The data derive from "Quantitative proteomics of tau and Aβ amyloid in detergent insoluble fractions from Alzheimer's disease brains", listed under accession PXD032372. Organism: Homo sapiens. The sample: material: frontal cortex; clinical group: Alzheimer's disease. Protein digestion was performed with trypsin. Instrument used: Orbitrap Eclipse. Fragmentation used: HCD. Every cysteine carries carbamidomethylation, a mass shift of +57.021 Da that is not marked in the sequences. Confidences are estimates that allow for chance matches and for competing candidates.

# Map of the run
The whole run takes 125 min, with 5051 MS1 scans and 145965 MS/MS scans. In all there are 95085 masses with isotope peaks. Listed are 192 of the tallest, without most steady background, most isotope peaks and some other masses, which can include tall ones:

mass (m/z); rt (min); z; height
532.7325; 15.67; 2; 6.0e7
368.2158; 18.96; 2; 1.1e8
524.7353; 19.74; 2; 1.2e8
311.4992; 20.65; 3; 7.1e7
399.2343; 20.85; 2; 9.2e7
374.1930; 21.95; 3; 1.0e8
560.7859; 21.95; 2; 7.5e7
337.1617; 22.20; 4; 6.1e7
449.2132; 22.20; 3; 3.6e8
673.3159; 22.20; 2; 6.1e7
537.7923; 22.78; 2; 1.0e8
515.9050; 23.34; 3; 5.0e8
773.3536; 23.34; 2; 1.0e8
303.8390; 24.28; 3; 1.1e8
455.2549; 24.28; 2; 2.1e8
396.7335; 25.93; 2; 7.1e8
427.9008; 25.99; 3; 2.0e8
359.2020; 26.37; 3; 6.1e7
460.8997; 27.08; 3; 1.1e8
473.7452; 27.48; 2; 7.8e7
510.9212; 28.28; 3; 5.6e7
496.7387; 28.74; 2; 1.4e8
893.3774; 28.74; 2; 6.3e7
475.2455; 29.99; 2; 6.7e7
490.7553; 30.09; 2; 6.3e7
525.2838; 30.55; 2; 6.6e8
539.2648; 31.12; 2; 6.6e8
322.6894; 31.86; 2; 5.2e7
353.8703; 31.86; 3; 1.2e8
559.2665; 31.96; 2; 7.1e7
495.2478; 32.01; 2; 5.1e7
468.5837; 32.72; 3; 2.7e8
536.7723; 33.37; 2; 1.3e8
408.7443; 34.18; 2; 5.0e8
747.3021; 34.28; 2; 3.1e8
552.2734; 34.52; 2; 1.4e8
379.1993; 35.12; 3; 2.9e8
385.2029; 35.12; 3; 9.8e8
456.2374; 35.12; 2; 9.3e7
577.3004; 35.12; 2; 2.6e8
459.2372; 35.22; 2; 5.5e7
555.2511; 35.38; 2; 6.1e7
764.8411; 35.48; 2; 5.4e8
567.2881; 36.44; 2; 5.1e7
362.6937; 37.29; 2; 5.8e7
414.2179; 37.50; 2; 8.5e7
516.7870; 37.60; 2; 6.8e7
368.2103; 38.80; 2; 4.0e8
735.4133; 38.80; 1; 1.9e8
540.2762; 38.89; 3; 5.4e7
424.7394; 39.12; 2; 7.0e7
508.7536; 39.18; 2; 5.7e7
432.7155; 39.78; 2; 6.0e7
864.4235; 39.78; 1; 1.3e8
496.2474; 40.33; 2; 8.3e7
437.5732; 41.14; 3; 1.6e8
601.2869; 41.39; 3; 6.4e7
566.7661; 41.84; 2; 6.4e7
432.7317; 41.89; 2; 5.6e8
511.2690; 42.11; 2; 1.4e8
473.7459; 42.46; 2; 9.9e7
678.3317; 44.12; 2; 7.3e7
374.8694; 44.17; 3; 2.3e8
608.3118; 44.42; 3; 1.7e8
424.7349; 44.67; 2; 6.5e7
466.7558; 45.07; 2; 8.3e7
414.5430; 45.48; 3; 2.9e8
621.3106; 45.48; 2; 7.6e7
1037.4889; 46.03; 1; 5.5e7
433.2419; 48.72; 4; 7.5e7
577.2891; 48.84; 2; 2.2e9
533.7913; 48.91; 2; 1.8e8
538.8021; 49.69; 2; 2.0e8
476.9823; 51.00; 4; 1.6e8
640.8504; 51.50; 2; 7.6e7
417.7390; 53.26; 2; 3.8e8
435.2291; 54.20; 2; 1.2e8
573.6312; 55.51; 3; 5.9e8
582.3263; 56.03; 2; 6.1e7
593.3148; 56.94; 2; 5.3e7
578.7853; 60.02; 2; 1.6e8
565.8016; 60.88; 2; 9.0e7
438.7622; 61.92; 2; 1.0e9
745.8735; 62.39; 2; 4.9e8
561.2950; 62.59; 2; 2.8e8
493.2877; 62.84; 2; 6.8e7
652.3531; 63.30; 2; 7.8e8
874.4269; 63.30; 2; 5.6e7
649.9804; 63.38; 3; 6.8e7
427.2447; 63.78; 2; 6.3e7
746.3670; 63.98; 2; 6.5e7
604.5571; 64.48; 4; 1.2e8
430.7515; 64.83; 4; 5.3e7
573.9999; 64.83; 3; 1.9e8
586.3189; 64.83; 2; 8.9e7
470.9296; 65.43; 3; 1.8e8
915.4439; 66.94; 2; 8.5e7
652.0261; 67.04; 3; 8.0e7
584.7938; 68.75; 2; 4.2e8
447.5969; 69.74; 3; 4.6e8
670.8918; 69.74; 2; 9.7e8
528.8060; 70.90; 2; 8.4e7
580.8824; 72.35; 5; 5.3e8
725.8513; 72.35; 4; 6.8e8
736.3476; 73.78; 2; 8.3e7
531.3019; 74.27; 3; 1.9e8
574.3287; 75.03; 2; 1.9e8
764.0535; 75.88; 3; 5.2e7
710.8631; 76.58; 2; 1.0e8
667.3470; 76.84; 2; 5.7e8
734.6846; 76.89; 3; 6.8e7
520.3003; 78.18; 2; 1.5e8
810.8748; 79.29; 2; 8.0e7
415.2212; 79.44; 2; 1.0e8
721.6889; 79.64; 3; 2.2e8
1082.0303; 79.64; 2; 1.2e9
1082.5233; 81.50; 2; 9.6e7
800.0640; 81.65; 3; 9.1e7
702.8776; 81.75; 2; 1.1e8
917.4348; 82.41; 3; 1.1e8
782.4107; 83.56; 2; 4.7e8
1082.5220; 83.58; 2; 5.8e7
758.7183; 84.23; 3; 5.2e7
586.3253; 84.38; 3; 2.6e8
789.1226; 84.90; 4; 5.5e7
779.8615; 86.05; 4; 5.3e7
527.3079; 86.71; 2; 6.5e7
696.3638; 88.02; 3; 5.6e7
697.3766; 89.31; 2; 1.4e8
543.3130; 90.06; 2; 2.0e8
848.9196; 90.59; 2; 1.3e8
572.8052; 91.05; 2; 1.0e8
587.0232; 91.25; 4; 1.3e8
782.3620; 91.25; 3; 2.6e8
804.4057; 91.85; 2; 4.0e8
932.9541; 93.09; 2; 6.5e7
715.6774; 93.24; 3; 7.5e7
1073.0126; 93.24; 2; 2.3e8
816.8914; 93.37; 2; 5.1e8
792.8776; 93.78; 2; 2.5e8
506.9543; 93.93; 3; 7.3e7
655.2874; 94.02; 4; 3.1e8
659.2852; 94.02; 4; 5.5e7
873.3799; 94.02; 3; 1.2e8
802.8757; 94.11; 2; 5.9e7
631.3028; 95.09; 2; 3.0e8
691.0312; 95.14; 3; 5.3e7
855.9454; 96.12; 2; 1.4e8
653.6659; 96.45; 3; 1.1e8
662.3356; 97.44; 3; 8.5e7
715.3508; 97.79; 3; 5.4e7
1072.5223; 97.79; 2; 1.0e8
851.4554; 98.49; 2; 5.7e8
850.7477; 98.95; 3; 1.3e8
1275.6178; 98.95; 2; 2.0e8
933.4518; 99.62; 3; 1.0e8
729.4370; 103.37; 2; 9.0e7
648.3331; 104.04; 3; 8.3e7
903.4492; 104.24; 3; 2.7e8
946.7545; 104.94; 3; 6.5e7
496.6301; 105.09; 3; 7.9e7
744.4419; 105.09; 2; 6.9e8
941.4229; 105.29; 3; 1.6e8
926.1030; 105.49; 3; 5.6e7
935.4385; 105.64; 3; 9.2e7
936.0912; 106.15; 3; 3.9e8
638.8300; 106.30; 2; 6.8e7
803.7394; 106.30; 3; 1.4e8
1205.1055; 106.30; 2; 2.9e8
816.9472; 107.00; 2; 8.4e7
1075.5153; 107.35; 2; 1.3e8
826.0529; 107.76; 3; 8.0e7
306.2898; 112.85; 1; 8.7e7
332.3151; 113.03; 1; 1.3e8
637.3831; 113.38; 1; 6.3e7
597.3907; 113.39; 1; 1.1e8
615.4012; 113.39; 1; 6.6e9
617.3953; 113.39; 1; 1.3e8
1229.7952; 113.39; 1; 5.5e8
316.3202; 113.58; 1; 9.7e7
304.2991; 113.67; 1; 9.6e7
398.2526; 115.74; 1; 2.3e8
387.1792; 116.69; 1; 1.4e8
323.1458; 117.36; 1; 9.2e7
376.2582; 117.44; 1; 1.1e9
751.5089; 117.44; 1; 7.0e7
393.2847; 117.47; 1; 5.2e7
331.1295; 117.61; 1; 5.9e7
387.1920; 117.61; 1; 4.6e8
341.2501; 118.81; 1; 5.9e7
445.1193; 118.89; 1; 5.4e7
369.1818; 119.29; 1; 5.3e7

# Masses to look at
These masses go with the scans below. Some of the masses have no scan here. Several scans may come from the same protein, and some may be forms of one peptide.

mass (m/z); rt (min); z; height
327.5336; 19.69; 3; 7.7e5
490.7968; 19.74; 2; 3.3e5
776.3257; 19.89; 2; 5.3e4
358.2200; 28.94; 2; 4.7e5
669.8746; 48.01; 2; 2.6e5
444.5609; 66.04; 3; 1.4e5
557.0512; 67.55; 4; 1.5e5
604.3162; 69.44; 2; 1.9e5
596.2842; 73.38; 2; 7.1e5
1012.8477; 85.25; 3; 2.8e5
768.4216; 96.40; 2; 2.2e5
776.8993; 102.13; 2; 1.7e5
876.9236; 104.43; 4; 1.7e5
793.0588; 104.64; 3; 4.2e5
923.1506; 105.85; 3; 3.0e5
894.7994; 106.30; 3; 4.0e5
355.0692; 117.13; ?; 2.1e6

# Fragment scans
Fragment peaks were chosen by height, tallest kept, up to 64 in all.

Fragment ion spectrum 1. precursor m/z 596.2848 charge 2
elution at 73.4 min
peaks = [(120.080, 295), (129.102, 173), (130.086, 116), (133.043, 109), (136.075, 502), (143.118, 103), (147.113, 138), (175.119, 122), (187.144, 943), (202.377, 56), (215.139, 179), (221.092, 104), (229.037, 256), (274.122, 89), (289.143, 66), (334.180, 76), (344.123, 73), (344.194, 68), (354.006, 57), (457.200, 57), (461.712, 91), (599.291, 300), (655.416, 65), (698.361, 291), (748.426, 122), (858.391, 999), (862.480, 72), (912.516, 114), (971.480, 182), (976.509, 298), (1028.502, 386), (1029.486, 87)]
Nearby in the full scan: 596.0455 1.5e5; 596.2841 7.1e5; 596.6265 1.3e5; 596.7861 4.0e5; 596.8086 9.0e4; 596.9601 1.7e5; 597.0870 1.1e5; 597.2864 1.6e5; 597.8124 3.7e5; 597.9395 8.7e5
Peaks accounted for: y1 (175.119); y4 (599.291); y5 (698.361); y6 (858.391); y7 (971.480); y8 (1028.502); b2 (221.092); b3 (334.180); internal IC (274.122); Imm-F (120.080); Imm-C(cam) (133.043); Imm-Y (136.075)
Ranking:
1. YGICVNFYR (very strong)
From: MAP kinase-activating death domain protein (MADD, Q8WXG6)

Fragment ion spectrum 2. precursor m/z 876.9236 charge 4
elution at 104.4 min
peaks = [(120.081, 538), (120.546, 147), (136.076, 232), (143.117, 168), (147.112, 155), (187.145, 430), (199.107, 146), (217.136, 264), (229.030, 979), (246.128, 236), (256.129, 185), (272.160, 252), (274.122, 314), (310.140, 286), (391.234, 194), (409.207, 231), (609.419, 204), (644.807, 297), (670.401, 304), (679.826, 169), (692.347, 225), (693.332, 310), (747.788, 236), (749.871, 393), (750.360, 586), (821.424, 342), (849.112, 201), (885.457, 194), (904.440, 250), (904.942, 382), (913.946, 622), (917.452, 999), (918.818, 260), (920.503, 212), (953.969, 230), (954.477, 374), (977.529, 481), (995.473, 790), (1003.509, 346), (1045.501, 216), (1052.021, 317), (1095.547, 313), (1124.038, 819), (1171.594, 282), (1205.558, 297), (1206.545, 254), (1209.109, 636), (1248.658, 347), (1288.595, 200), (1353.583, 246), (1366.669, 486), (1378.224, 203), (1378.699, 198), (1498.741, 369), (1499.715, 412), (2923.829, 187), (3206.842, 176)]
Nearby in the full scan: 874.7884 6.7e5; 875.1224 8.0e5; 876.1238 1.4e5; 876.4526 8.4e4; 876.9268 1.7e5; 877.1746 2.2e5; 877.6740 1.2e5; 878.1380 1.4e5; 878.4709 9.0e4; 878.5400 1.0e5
Peaks accounted for: y8 (917.452); y9 (1045.501); y10 (1205.558); b10 (1288.595); b10++ (644.807); b11++ (693.332); b12 (1498.741); b12++ (749.871); b15++ (904.440); b16++ (953.969); b17++ (1003.509); y18-NH3++ (1052.021); b8-NH3 (995.473); internal PPD (310.140); internal PPDV (409.207); Imm-F (120.081); Imm-Y (136.076); b15++ iso1 (904.942); b16++ iso1 (954.477)
Ranking:
1. RYPLEDHTEFPLPPDVVFFCQPEGCLSVR (strong)
From: MAP kinase-activating death domain protein (MADD, Q8WXG6)

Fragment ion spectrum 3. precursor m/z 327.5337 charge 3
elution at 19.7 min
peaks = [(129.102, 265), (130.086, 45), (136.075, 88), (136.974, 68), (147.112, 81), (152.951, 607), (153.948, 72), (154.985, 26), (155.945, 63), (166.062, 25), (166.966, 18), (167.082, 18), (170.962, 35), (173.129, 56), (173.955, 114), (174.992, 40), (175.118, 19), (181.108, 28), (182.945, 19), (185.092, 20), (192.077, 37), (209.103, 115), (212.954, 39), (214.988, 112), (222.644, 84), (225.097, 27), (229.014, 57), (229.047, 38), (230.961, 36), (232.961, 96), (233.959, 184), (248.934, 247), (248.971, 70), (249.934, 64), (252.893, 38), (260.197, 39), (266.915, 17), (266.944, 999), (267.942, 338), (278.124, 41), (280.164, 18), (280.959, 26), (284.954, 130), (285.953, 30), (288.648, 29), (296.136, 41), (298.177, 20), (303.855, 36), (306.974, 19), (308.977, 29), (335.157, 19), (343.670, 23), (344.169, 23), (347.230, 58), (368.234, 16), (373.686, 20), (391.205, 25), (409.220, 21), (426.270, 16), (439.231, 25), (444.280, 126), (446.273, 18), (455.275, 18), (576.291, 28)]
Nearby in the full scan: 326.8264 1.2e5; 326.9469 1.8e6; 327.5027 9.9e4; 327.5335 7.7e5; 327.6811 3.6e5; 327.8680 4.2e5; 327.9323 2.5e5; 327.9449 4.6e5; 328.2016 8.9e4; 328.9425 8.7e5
Peaks accounted for: y1 (147.112); y2 (260.197); y3 (347.230); y4 (444.280); y4++ (222.644); y8++ (455.275); y8+++ (303.855); b2 (209.103); b3 (296.136); b4 (409.220); y1-H2O (129.102); y1-NH3 (130.086); y4-H2O (426.270); y8-H2O++ (446.273); b3-H2O (278.124); b4-H2O (391.205); a2 (181.108)
Ranking:
1. AHSLKPSIK (strong)
From: MAP kinase-activating death domain protein (MADD, Q8WXG6)

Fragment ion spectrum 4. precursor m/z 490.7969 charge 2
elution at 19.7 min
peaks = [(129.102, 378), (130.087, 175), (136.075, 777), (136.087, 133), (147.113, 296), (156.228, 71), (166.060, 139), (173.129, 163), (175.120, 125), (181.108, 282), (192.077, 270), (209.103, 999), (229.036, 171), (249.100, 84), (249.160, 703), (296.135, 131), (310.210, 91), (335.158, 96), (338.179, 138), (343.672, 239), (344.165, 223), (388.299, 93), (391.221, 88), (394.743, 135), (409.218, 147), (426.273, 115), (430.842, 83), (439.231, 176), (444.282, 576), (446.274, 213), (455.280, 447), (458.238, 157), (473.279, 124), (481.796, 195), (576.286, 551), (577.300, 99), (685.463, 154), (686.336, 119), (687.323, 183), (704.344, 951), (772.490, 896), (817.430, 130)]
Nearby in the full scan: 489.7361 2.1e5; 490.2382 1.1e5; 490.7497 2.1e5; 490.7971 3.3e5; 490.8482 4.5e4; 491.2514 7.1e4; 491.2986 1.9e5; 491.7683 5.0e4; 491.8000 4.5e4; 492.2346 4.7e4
The same neutral mass as scan 3, in a different charge state and at about the same time. Recurring here: scan 3's b2, b3, b4, y1, y4 and y8++.
Peaks accounted for: y1 (147.113); y4 (444.282); y6 (685.463); y7 (772.490); y8++ (455.280); b2 (209.103); b3 (296.135); b4 (409.218); y1-H2O (129.102); y1-NH3 (130.087); y4-H2O (426.273); y8-H2O++ (446.274); a2 (181.108); p-H2O++ (481.796); internal HSL (338.179)
Ranking:
1. AHSLKPSIK (very strong)
From: MAP kinase-activating death domain protein (MADD, Q8WXG6)

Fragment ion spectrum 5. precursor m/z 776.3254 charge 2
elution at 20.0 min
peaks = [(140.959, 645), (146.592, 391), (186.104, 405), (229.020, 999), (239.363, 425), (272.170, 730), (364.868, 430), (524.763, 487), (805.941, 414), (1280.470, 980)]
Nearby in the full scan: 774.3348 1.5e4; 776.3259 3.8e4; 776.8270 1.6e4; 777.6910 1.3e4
Peaks accounted for: y2 (272.170); b9 (1280.470)
Ranking:
1. CQENFYHWDPR (weak)
From: Laminin subunit gamma-3 (LAMC3, Q9Y6N6), if the peptide is right

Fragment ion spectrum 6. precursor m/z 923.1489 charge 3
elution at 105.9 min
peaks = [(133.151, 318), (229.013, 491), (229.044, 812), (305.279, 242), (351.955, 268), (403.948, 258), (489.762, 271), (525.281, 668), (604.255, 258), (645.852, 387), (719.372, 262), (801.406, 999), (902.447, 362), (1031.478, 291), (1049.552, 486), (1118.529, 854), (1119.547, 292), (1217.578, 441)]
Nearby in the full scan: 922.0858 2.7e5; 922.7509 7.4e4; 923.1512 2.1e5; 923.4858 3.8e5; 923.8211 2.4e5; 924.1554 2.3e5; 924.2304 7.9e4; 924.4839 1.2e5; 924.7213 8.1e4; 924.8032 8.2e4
Peaks accounted for: y8 (801.406); y9 (902.447); y10 (1031.478); y11 (1118.529); y12 (1217.578); b9++ (489.762); b10 (1049.552); b10++ (525.281); b12++ (645.852)
Ranking:
1. VVVCHVVGQAIQFLVSETPALGAGCR (strong)
From: C2 domain-containing protein 2 (C2CD2, Q9Y426)

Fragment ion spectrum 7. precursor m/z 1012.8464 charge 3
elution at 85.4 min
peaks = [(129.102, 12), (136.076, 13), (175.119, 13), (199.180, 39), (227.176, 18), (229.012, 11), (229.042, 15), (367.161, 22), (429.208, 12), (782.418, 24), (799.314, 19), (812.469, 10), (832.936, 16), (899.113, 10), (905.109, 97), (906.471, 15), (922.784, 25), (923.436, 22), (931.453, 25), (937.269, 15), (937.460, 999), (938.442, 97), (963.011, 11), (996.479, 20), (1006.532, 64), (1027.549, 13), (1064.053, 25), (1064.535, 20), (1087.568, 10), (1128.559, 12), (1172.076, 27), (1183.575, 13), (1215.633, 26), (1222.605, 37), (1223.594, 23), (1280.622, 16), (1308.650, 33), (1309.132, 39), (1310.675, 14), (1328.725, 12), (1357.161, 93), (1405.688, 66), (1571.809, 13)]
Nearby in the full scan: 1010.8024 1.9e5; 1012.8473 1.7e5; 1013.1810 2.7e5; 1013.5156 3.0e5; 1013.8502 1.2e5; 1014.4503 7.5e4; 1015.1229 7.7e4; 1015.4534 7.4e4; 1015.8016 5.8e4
Peaks accounted for: y1 (175.119); y8 (812.469); y11 (1027.549); y14 (1310.675); y16++ (782.418); y17++ (832.936); y18++ (906.471); y19++ (963.011); y20++ (1006.532); y21++ (1064.053); y22++ (1128.559); y23++ (1172.076); y24++ (1222.605); y26++ (1308.650); y27++ (1357.161); y27+++ (905.109); y28++ (1405.688); y28+++ (937.460); b2 (227.176); y4-NH3 (429.208); b19-H2O++ (996.479); a2 (199.180); internal PPGD (367.161)
Ranking:
1. LLPPGDTSEDSLFTPRPGEGSAPGVLPSSR (very strong)
From: Pleckstrin homology domain-containing family A member 2 (PLEKHA2, Q9HB19)
Likely also present: IIGAVDQIQLTQAQLEER [z=2] - y9 (1087.568); y10 (1215.633); y11 (1328.725); y13 (1571.809)

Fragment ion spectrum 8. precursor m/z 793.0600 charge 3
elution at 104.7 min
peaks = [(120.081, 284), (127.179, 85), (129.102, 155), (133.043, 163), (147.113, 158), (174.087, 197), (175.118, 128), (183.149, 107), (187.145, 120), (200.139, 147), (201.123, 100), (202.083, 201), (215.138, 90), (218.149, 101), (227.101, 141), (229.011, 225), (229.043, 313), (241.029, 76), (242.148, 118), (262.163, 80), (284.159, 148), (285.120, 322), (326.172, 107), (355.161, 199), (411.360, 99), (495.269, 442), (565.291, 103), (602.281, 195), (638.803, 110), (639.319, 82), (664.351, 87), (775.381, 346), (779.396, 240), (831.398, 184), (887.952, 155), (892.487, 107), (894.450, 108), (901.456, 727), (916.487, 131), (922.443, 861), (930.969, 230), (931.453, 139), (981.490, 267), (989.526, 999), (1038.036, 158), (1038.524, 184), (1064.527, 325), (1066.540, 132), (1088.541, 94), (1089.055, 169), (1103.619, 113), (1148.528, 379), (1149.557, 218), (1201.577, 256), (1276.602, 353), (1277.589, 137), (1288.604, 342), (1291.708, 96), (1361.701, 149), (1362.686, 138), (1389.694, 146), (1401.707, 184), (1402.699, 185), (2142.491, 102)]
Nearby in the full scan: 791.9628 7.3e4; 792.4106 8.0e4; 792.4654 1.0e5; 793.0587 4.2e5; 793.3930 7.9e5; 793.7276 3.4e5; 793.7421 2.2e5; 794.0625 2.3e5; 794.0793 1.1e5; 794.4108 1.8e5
Peaks accounted for: y1 (175.118); y7 (901.456); y8 (1064.527); y9 (1201.577); y10 (1288.604); y11 (1401.707); y15++ (930.969); y16++ (981.490); y17++ (1038.036); y18++ (1088.541); b2 (202.083); y5-H2O (639.319); y15-NH3++ (922.443); b3-H2O (285.120); a2 (174.087); Imm-F (120.081); Imm-C(cam) (133.043); y11 iso1 (1402.699)
Ranking:
1. NSTLTSLCVLSHYPFFSTFR (very strong)
From: MAP kinase-activating death domain protein (MADD, Q8WXG6)

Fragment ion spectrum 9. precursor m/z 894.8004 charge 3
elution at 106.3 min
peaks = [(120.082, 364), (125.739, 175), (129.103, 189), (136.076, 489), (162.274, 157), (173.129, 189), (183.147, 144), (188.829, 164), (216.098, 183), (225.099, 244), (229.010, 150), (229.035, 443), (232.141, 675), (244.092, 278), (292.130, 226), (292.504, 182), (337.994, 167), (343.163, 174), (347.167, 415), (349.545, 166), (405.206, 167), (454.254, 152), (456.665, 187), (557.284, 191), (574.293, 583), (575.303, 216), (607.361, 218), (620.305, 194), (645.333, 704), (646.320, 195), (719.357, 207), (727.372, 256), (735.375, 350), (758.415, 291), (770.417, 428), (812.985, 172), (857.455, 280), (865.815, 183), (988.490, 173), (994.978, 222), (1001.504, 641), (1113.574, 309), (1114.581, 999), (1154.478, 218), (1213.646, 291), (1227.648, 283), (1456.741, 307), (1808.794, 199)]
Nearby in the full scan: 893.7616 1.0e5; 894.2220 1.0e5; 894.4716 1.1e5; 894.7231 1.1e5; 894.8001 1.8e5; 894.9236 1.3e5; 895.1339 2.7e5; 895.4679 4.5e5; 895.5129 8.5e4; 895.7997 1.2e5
Peaks accounted for: y2 (232.141); y3 (347.167); y5 (574.293); y6 (645.333); y7 (758.415); y9 (1001.504); y10 (1114.581); y11 (1213.646); y13 (1456.741); b2 (225.099); b6 (607.361); b7 (770.417); b8 (857.455); b10 (1113.574); b10++ (557.284); b13++ (735.375); internal SQ (216.098); internal NE (244.092); internal NEV (343.163); Imm-Y (136.076)
Ranking:
1. SHIGLVYSQQINEVLDQLANLN[+0.9840]GR (very strong)
From: MAP kinase-activating death domain protein (MADD, Q8WXG6)

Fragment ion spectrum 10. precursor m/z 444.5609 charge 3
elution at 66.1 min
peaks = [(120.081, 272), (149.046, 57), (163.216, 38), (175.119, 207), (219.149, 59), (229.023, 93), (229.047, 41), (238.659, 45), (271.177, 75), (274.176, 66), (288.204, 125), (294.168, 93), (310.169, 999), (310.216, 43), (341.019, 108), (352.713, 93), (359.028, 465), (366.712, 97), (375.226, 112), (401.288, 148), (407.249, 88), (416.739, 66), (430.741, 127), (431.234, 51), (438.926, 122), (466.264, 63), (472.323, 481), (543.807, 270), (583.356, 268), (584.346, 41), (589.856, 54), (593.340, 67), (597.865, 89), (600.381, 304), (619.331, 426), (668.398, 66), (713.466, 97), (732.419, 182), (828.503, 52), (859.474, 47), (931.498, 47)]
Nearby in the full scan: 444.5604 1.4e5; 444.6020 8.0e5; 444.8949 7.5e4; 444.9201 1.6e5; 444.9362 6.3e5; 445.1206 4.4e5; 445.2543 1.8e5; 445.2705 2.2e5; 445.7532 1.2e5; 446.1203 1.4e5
Peaks accounted for: y1 (175.119); y5 (619.331); y5++ (310.169); y6 (732.419); y6++ (366.712); a3 (310.216)
Ranking:
1. [-17.0265]-QLLM[+15.9949]DLDVVMR (moderate)
From: Dual specificity mitogen-activated protein kinase kinase 4 (MAP2K4, P45985), if the peptide is right

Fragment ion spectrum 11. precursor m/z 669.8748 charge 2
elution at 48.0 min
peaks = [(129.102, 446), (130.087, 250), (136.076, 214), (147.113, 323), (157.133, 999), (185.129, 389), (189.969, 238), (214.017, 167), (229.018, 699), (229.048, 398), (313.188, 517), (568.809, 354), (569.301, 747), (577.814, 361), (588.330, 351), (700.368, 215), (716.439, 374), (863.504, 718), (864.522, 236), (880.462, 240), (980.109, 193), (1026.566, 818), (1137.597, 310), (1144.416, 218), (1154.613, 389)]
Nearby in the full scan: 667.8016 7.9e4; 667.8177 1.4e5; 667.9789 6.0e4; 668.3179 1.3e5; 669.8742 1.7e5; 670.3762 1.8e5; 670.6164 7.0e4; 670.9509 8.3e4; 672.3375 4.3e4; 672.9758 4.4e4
Peaks accounted for: y1 (147.113); y8 (863.504); y9 (1026.566); y10 (1154.613); y10++ (577.814); b2 (185.129); b3 (313.188); y1-H2O (129.102); y1-NH3 (130.087); y10-NH3 (1137.597); y10-H2O++ (568.809); y10-NH3++ (569.301); a2 (157.133); Imm-Y (136.076)
Ranking:
1. ALQYLKIM[+15.9949]AGSK (strong)
From: RISC-loading complex subunit TARBP2 (TARBP2, Q15633)

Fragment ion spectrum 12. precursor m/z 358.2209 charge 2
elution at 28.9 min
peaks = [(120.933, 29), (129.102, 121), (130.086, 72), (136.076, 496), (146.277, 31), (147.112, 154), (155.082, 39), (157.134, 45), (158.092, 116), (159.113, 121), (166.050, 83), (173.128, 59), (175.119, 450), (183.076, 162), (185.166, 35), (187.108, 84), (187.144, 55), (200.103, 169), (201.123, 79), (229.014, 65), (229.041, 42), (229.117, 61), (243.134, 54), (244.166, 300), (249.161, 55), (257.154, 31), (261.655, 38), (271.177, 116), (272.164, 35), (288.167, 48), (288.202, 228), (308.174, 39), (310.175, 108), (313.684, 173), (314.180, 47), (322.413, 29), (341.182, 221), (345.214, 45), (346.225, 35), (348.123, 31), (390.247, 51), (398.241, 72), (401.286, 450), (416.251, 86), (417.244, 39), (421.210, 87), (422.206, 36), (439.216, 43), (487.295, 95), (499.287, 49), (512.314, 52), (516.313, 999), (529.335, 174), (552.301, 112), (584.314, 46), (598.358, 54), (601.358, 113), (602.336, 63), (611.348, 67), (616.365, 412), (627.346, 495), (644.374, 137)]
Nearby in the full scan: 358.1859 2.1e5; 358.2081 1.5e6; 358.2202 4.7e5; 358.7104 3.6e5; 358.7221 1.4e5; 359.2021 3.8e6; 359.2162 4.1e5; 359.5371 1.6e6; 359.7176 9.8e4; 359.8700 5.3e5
Peaks accounted for: y1 (147.112); y2 (244.166); y3 (345.214); y4 (416.251); y5 (529.335); y6 (616.365); b2 (187.108); y1-H2O (129.102); y1-NH3 (130.086); y4-H2O (398.241); y6-H2O (598.358); a2 (159.113)
Ranking:
1. VSIATPK (very strong)
From: Pleckstrin homology domain-containing family A member 2 (PLEKHA2, Q9HB19)

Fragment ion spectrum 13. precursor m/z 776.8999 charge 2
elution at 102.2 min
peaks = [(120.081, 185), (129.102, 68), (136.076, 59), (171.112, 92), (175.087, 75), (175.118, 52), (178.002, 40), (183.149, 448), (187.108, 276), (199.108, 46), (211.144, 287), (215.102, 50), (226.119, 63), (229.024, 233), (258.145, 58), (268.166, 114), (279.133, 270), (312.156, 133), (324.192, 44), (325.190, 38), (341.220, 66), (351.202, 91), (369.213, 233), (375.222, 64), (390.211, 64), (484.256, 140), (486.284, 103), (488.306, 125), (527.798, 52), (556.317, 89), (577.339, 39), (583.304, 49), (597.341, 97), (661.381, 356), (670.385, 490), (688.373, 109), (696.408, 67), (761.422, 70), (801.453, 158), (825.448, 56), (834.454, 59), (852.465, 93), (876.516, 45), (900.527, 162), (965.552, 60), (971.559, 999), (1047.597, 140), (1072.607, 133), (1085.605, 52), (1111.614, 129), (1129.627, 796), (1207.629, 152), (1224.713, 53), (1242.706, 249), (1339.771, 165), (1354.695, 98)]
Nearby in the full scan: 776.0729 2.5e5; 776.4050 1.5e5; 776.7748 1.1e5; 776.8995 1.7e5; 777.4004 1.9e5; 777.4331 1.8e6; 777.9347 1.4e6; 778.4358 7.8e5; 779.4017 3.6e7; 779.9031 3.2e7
Peaks accounted for: y1 (175.118); y3 (390.211); y6 (688.373); y7 (801.453); y8 (900.527); y9 (1047.597); y10 (1207.629); y11 (1354.695); b2 (199.108); y5-H2O (556.317); a2 (171.112); Imm-F (120.081)
Ranking:
1. TPFCFVINALSQR (very strong)
From: Pleckstrin homology domain-containing family A member 2 (PLEKHA2, Q9HB19)
Likely also present: DVPLGTPLCIIVEK [z=2] - b2 (215.102); b3 (312.156); y3 (375.222); y4 (488.306); y6 (761.422); y8 (971.559); y9 (1072.607); y10 (1129.627); y11 (1242.706); y12 (1339.771)

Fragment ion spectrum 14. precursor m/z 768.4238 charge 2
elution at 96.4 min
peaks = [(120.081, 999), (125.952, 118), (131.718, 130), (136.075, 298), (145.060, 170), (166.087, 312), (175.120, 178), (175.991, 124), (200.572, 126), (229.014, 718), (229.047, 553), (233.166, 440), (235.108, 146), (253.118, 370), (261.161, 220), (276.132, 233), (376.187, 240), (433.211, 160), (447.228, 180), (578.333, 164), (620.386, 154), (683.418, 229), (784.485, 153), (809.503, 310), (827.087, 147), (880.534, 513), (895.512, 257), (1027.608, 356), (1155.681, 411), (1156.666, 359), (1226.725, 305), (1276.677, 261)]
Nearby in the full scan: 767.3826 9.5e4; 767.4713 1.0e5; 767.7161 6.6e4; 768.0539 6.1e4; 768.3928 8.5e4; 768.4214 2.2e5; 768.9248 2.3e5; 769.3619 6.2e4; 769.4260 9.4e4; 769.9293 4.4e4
Peaks accounted for: y1 (166.087); y2 (253.118); b2 (261.161); b7 (809.503); b8 (880.534); b9 (1027.608); b10 (1155.681); b10++ (578.333); b11 (1226.725); y2-H2O (235.108); a2 (233.166); internal GS (145.060); internal FQ (276.132); internal PRPVVA (620.386); Imm-F (120.081)
Ranking:
1. LFPRPVVAFQAGSF (very strong)
From: MAP kinase-activating death domain protein (MADD, Q8WXG6)

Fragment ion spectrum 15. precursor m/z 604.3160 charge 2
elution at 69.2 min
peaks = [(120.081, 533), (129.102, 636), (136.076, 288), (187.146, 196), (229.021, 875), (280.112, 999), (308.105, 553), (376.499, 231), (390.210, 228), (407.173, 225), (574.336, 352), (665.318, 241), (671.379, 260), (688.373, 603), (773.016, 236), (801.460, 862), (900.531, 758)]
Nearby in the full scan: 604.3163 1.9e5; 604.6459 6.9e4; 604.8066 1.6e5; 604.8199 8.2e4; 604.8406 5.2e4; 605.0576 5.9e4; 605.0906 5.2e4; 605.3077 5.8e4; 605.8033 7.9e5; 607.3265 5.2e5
Compared with scan 13, the neutral mass is about 345.17 Da lighter. Shared peaks include scan 13's y3, y6, y7 and y8.
Peaks accounted for: y3 (390.210); y5 (574.336); y6 (688.373); y7 (801.460); y8 (900.531); b2 (308.105); b3 (407.173); a2 (280.112); Imm-F (120.081)
Ranking:
1. CFVINALSQR (very strong)
From: Pleckstrin homology domain-containing family A member 2 (PLEKHA2, Q9HB19)

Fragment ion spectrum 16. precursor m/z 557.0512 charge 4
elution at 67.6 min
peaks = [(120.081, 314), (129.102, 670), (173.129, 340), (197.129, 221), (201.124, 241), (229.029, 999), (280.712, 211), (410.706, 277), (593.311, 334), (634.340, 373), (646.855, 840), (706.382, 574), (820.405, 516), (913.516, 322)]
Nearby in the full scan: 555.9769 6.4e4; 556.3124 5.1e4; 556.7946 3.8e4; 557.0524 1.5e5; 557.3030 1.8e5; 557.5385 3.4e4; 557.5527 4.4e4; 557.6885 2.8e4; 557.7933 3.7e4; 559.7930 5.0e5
Peaks accounted for: y5 (634.340); y7 (820.405); y7++ (410.706); b6 (706.382); b11++ (646.855); y1-H2O (129.102); b8-H2O (913.516); internal PV (197.129); Imm-F (120.081)
Ranking:
1. [-17.0265]-QRPEVIKPVFDLGETEEKK (strong)
From: MAP kinase-activating death domain protein (MADD, Q8WXG6)

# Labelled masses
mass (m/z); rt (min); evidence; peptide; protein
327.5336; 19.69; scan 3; AHSLKPSIK; MADD
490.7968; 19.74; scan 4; AHSLKPSIK; MADD
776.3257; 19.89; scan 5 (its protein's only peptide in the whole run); CQENFYHWDPR (uncertain); LAMC3, if the peptide is right (rests on one peptide)
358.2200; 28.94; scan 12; VSIATPK; PLEKHA2
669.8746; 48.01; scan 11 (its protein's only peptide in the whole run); ALQYLKIM[+15.9949]AGSK; TARBP2 (rests on one peptide)
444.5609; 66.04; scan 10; [-17.0265]-QLLM[+15.9949]DLDVVMR (uncertain); MAP2K4, if the peptide is right
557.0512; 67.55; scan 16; [-17.0265]-QRPEVIKPVFDLGETEEKK; MADD
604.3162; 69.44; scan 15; CFVINALSQR; PLEKHA2
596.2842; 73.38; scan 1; YGICVNFYR; MADD
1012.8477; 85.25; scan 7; LLPPGDTSEDSLFTPRPGEGSAPGVLPSSR; PLEKHA2
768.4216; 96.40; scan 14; LFPRPVVAFQAGSF; MADD
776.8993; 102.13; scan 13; TPFCFVINALSQR; PLEKHA2
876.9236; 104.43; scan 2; RYPLEDHTEFPLPPDVVFFCQPEGCLSVR; MADD
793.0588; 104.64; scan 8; NSTLTSLCVLSHYPFFSTFR; MADD
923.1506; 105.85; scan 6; VVVCHVVGQAIQFLVSETPALGAGCR; C2CD2
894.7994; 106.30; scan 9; SHIGLVYSQQINEVLDQLANLN[+0.9840]GR; MADD
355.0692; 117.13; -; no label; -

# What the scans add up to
- Scans 1, 2, 3, 4, 8, 9, 14 and 16: 7 peptides of MAP kinase-activating death domain protein (MADD, Q8WXG6). These scans cover residues 37-65, 91-99, 171-190, 515-528, 1138-1156, 1256-1264 and 1403-1426 of its 1647 residues.
- Scans 7, 12, 13 and 15: 4 peptides of Pleckstrin homology domain-containing family A member 2 (PLEKHA2, Q9HB19). These scans cover residues 67-73, 78-90 and 367-396 of its 425 residues.